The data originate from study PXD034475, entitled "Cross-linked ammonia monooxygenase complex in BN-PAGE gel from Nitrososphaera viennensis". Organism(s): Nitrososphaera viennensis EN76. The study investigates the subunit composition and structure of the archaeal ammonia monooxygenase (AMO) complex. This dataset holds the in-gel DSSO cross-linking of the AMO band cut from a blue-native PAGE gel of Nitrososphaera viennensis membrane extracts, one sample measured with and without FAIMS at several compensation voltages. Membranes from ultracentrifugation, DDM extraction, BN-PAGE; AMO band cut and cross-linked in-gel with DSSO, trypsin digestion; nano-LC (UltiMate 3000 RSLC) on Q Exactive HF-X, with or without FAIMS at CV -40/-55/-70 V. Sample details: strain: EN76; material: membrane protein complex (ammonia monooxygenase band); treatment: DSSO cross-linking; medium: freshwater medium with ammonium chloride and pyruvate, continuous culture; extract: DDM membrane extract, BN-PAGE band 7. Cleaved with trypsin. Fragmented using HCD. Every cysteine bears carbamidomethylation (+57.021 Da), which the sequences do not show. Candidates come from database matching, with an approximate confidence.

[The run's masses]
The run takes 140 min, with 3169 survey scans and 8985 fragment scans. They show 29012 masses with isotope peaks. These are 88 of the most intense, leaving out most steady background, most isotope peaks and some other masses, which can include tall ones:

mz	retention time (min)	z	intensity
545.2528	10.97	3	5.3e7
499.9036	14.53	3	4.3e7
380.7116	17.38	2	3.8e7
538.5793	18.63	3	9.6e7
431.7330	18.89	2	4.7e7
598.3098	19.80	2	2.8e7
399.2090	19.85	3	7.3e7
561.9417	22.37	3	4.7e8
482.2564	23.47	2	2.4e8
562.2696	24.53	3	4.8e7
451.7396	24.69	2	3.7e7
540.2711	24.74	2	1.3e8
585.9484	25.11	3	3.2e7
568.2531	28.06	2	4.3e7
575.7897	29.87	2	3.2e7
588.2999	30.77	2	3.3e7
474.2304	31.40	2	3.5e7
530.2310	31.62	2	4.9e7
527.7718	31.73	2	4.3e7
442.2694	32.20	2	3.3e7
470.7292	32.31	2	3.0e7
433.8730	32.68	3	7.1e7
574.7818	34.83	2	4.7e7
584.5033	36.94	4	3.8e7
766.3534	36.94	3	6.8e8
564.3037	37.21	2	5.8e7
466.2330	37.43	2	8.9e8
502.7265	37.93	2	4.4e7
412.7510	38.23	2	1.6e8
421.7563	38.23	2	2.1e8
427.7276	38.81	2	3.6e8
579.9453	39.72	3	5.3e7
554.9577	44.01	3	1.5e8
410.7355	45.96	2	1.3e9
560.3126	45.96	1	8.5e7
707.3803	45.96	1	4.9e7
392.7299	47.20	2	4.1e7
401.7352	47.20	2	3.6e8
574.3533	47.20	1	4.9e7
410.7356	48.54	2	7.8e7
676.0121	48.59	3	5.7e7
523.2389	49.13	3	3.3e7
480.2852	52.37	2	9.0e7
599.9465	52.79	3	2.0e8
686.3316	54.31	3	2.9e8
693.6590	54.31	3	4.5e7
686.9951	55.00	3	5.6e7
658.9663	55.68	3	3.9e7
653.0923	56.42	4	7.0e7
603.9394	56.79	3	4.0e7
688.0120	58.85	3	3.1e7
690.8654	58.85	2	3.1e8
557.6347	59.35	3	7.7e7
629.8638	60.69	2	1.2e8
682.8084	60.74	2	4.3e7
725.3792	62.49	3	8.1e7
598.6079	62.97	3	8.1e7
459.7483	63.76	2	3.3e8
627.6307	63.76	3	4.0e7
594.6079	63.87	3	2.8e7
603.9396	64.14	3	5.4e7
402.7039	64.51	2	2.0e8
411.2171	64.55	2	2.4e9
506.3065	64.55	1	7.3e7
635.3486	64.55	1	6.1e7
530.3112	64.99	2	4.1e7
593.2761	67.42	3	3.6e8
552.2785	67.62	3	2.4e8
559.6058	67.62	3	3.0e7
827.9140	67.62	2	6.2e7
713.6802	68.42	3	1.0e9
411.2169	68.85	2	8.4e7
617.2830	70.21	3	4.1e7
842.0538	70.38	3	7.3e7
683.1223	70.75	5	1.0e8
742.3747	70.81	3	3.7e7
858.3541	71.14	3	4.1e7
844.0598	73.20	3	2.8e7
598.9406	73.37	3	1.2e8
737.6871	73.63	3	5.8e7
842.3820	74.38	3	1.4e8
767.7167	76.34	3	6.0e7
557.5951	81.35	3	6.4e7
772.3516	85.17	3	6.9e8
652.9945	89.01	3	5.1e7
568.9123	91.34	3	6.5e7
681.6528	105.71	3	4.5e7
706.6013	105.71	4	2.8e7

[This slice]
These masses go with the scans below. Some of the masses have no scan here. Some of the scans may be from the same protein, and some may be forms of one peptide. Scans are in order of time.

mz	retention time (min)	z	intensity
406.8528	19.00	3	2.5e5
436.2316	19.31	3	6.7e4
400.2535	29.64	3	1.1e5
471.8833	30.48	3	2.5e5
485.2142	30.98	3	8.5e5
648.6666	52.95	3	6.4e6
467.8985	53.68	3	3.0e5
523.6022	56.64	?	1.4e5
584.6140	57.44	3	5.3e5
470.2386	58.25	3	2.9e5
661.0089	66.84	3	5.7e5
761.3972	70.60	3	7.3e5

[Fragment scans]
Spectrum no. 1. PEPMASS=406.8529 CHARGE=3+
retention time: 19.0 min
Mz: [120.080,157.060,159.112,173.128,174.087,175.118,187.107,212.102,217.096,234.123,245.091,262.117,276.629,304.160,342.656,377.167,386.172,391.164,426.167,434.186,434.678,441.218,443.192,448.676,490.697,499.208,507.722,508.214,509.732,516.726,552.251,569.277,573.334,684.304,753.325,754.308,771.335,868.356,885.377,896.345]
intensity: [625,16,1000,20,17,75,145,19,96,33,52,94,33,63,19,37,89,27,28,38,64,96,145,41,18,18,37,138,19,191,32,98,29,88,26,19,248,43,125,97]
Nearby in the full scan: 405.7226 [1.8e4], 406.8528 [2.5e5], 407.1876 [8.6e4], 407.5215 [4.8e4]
Identified fragments: 120.080 imm F; 159.112 a2; 175.118 y1; 187.107 b2; 234.123 int. FN-CO; 262.117 int. FN; 276.629 y4-NH3++; 304.160 y2; 342.656 y5++; 377.167 y6-H2O++; 386.172 y6++; 434.186 y7-H2O++; 434.678 y7-NH3++; 441.218 y3; 443.192 y7++; 507.722 y8-H2O++; 508.214 y8-NH3++; 516.726 y8++; 552.251 y4-NH3; 569.277 y4; 684.304 y5; 753.325 y6-H2O; 754.308 y6-NH3; 771.335 y6; 868.356 y7-NH3; 885.377 y7
Likeliest peptide: SVFNSDQHER, firm, 99%
Protein: site-specific DNA-methyltransferase (adenine-specific) (NVIE_002880, A0A060HCM2)

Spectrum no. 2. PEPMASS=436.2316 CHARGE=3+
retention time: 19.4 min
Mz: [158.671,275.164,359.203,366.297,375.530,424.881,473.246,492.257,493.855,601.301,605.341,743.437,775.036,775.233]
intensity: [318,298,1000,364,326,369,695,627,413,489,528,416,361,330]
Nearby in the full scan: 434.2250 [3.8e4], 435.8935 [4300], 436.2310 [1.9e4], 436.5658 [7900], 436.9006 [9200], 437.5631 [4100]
Identified fragments: 359.203 y3; 473.246 y4; 492.257 b5; 601.301 y5; 605.341 b6
Likeliest peptide: HPGTVITQNPSR, good, 90%
Protein: Aspartokinase (thrA, A0A060HPC4)

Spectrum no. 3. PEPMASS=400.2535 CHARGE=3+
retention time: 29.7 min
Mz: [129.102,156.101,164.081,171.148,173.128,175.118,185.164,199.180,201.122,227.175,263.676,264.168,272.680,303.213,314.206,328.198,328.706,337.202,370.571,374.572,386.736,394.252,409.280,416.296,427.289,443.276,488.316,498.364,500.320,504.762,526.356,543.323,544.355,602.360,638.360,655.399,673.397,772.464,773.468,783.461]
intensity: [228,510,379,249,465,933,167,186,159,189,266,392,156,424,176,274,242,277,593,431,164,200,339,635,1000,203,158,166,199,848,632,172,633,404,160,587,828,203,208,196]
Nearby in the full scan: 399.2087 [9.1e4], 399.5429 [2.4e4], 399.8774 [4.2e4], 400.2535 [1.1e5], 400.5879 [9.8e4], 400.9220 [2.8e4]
Identified fragments: none
Likeliest peptide: none found

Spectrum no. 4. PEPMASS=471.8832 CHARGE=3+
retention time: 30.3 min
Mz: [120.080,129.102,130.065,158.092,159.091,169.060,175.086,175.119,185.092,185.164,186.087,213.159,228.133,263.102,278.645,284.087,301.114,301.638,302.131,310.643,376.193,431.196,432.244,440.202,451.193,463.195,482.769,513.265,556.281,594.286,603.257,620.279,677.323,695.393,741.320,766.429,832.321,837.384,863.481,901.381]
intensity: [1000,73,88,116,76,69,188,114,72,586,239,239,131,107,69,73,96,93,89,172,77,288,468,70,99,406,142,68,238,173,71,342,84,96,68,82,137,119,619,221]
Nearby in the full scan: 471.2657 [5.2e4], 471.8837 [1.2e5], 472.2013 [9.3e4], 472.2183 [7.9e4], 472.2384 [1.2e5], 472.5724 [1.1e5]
Identified fragments: 158.092 y1-NH3; 175.119 y1; 185.164 a2; 213.159 b2; 278.645 y5-CH4SO++; 301.114 int. NAD; 301.638 y5-H2O++; 302.131 y5-NH3++; 310.643 y5++; 376.193 y3; 451.193 y8++; 513.265 b5; 556.281 y5-CH4SO; 603.257 y5-NH3; 620.279 y5; 837.384 y8-CH4SO; 901.381 y8
Likeliest peptide: VLNADPS[Dehydrated]DPM[Oxidation]NSR, speculative, 25%; alternatively VLNADPSD[Dehydrated]PM[Oxidation]NSR, speculative, 15%; alternatively other, tentative, 60%
Same sequence; the site is what is uncertain.
Protein: Uncharacterized protein (NVIE_1457, A0A060HQ44), if the peptide is right

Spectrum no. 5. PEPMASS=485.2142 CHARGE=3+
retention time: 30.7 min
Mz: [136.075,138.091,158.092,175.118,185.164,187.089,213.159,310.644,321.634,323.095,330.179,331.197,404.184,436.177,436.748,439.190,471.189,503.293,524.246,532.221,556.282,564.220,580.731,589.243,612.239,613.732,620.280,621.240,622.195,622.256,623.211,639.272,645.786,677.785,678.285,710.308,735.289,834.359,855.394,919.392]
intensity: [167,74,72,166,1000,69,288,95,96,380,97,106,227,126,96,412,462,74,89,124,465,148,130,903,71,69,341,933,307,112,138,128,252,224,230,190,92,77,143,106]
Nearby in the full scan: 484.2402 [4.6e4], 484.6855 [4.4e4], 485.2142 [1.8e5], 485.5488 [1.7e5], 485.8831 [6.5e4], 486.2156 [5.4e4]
Identified fragments: 158.092 y1-NH3; 175.118 y1; 185.164 a2; 213.159 b2; 310.644 y5++; 439.190 y8-CH4SO++; 471.189 y8++; 532.221 y10-CH4SO++; 556.282 y5-CH4SO; 564.220 y10++; 589.243 y11-CH4SO++; 612.239 y11-H2O++; 620.280 y5; 621.240 y11++; 645.786 y12-CH4SO++; 677.785 y12++; 678.285 y12++ 13C; 834.359 b8
Likeliest peptide: VLNADPSDPM[Oxidation]NSR plus a sodium ion in place of a proton (+21.982 Da), site not determined, good, 85%; alternatively other, speculative, 15%
Protein: Uncharacterized protein (NVIE_1457, A0A060HQ44)

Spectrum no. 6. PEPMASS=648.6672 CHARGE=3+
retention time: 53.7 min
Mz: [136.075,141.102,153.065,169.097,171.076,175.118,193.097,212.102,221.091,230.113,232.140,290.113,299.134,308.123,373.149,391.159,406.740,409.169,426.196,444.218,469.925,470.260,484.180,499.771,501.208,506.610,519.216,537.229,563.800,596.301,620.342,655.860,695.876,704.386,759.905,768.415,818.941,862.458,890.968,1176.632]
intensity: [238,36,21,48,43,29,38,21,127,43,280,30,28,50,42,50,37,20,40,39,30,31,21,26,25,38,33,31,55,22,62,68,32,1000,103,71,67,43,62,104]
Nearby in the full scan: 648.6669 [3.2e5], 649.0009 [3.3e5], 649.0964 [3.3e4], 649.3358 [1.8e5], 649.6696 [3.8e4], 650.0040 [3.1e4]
Identified fragments: 136.075 imm Y; 141.102 int. PA-CO; 169.097 int. PA; 175.118 y1; 193.097 a2; 212.102 int. TQ-H2O; 221.091 b2; 230.113 int. TQ; 232.140 y2; 290.113 b3-H2O; 308.123 b3; 391.159 b4-H2O; 406.740 y7++; 409.169 b4; 444.218 y4; 499.771 y9++; 519.216 b5-H2O; 537.229 b5; 563.800 y10++; 596.301 int. PALQAD; 620.342 y11++; 655.860 y12++; 695.876 y13-NH3++; 704.386 y13++; 759.905 y14-NH3++; 768.415 y14++; 818.941 y15++; 862.458 y16++; 890.968 y17++
Likeliest peptide: YGSTQPALQADVLRPDGR, firm, 99%
Protein: Peptide/opine/nickel ABC uptake transporter, permease protein (dppC, A0A060HKX8)

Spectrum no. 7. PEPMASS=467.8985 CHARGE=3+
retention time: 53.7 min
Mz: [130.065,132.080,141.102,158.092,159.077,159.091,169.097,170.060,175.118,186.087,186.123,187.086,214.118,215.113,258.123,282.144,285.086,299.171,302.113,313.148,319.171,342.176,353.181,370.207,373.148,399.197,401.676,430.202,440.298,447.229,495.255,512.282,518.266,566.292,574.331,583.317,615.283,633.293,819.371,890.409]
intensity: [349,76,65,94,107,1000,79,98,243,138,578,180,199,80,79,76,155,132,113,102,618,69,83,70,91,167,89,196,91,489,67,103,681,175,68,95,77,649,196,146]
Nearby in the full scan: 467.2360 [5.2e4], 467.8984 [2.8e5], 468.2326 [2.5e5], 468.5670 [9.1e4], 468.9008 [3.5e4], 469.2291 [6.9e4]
Identified fragments: 158.092 y1-NH3; 159.091 imm W; 175.118 y1; 186.087 int. QG; 186.123 a2; 214.118 b2; 215.113 y4-H2O++; 258.123 int. AW; 299.171 int. QGL; 302.113 int. WD; 319.171 y3; 342.176 b3; 370.207 int. QGLA; 373.148 int. AWD; 399.197 b4; 401.676 y7-NH3++; 430.202 y4-NH3; 447.229 y4; 495.255 b5-NH3; 512.282 b5; 518.266 y5; 566.292 b6-NH3; 583.317 b6; 615.283 y6-H2O; 633.293 y6; 819.371 y7; 890.409 y8
Likeliest peptide: NVQGLAWDAQGSR, firm, 99%
Protein: Putative PQQ dependent glucose 1-dehydrogenase (NVIE_023630, A0A060HMB7)

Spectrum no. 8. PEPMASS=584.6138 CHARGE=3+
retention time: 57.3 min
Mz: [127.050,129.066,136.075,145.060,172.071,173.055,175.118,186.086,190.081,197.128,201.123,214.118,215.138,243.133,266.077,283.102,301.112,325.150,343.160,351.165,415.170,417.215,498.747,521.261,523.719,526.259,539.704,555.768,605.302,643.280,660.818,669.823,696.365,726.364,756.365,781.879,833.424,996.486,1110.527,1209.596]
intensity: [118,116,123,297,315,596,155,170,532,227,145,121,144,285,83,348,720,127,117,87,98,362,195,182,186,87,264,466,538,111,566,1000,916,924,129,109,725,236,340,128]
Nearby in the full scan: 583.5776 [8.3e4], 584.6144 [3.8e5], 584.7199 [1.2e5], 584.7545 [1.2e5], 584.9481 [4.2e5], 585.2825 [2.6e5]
Identified fragments: 136.075 imm Y; 145.060 a2; 173.055 b2; 175.118 y1; 186.086 int. GQ; 214.118 int. VN; 215.138 int. IE-CO; 243.133 int. IE; 283.102 b3-H2O; 301.112 b3; 325.150 int. EVN-H2O; 343.160 int. EVN; 415.170 int. NYH; 417.215 y7++; 498.747 y8++; 526.259 y4; 555.768 y9++; 605.302 y10++; 660.818 y11-H2O++; 669.823 y11++; 696.365 y6; 726.364 y12++; 781.879 y13-NH3++; 833.424 y7; 996.486 y8; 1110.527 y9; 1209.596 y10
Likeliest peptide: DGQIEVNYHLGSYTR, firm, 99%
Protein: NADH-quinone oxidoreductase subunit C (nuoC, A0A060HQG4)

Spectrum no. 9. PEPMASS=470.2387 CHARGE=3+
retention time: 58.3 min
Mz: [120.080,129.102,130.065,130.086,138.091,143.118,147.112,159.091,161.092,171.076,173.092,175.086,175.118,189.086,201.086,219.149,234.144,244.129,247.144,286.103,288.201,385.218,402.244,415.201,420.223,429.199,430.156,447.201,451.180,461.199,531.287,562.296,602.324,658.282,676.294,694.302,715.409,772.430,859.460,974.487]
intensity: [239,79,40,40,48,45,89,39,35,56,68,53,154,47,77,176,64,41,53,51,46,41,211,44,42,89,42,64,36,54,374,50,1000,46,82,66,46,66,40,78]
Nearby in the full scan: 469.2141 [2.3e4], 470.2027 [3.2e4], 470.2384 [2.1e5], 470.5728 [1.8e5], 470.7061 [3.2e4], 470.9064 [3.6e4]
Identified fragments: 120.080 imm F; 161.092 int. ST-CO; 171.076 int. ST-H2O; 173.092 int. AE-CO; 175.118 y1; 189.086 int. ST; 201.086 int. AE; 219.149 a2; 247.144 b2; 288.201 y2; 385.218 y3-NH3; 402.244 y3; 451.180 int. FSTD; 531.287 y4; 602.324 y5; 676.294 b7-H2O; 694.302 b7; 715.409 y6; 772.430 y7; 859.460 y8; 974.487 y9
Likeliest peptide: VFSTDSGIAENLR, firm, 99%
Protein: Peptide/opine/nickel ABC uptake transporter, permease protein (dppC, A0A060HKX8)

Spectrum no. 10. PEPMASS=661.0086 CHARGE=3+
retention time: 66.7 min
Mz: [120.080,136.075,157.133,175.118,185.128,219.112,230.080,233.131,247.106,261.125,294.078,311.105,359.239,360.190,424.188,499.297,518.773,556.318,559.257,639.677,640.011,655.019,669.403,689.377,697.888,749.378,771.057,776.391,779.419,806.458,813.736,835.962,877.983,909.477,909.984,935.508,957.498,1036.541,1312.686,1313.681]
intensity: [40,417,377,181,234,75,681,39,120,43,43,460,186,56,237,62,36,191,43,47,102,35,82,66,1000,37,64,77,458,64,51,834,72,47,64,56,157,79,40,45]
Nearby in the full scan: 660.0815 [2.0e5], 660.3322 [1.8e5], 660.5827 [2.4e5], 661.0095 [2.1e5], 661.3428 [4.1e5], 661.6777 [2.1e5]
Identified fragments: 136.075 imm Y; 157.133 int. AL-CO; 175.118 y1; 185.128 int. AL; 233.131 int. M[Oxidation]L-CO; 247.106 b2-CH4SO; 261.125 int. M[Oxidation]L; 311.105 b2; 359.239 y3; 360.190 b3-CH4SO; 424.188 b3; 639.677 precursor-CH4SO+++; 640.011 precursor-CH4SO+++ 13C; 689.377 y13-NH3++; 697.888 y13++; 779.419 y14++; 835.962 y15++; 909.477 y16++; 909.984 y16++ 13C; 957.498 y9
Likeliest peptide: YM[Oxidation]LYPALRPVTGEDIAR, good, 90%
Protein: site-specific DNA-methyltransferase (adenine-specific) (NVIE_002880, A0A060HCM2)

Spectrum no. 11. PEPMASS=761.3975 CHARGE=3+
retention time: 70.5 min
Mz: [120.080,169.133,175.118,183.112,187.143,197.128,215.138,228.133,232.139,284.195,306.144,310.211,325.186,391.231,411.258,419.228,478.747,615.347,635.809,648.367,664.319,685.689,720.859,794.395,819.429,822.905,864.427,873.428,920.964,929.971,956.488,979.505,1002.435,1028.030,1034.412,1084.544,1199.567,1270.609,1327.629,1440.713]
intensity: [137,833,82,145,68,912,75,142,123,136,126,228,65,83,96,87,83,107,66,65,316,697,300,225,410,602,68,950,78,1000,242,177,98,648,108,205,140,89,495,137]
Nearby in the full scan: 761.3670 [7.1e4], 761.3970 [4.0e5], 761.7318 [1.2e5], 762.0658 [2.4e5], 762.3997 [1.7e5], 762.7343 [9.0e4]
Identified fragments: 120.080 imm F; 169.133 int. VP-CO; 175.118 y1; 187.143 int. IT-CO; 197.128 int. VP; 215.138 int. IT; 228.133 b3; 232.139 y2; 306.144 int. TGF; 310.211 int. PVI; 325.186 b4; 411.258 int. PVIT; 419.228 int. ITGF; 478.747 y9++; 615.347 int. PVITGF; 635.809 y12++; 648.367 y6; 664.319 y13++; 685.689 y20+++; 720.859 y14++; 794.395 y15++; 819.429 y8; 822.905 y16++; 864.427 y17-H2O++; 873.428 y17++; 920.964 y18-H2O++; 929.971 y18++; 956.488 y9; 979.505 y19++; 1028.030 y20++; 1084.544 y10; 1199.567 y11; 1270.609 y12; 1327.629 y13; 1440.713 y14
Likeliest peptide: GAVPVITGFIGADQHGNTTTIGR, firm, 99%
Protein: Aspartokinase (thrA, A0A060HPC4)

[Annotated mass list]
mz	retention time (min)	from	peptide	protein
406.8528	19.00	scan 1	SVFNSDQHER	site-specific DNA-methyltransferase (adenine-specific) (A0A060HCM2)
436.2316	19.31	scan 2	HPGTVITQNPSR	thrA
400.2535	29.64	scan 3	unknown	-
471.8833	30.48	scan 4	VLNADPS[Dehydrated]DPM[Oxidation]NSR (only a guess)	Uncharacterized protein (A0A060HQ44), if the peptide is right
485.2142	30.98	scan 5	VLNADPSDPM[Oxidation]NSR + a sodium ion in place of a proton (+21.982 Da) (site open)	Uncharacterized protein (A0A060HQ44)
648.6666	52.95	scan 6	YGSTQPALQADVLRPDGR	dppC
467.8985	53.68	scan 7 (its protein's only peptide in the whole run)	NVQGLAWDAQGSR	Putative PQQ dependent glucose 1-dehydrogenase (A0A060HMB7) (rests on one peptide)
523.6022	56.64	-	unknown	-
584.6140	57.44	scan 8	DGQIEVNYHLGSYTR	nuoC
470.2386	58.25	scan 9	VFSTDSGIAENLR	dppC
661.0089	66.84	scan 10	YM[Oxidation]LYPALRPVTGEDIAR	site-specific DNA-methyltransferase (adenine-specific) (A0A060HCM2)
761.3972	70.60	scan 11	GAVPVITGFIGADQHGNTTTIGR	thrA

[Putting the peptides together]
- Scans 1 and 10: 2 peptides of site-specific DNA-methyltransferase (adenine-specific) (NVIE_002880, A0A060HCM2). These scans cover residues 169-185 and 642-651 of its 1076 residues.
- Scans 2 and 11: 2 peptides of Aspartokinase (thrA, A0A060HPC4). These scans cover residues 188-210 and 296-307 of its 469 residues.
- Scans 6 and 9: 2 peptides of Peptide/opine/nickel ABC uptake transporter, permease protein (dppC, A0A060HKX8). These scans cover residues 139-156 and 184-196 of its 482 residues.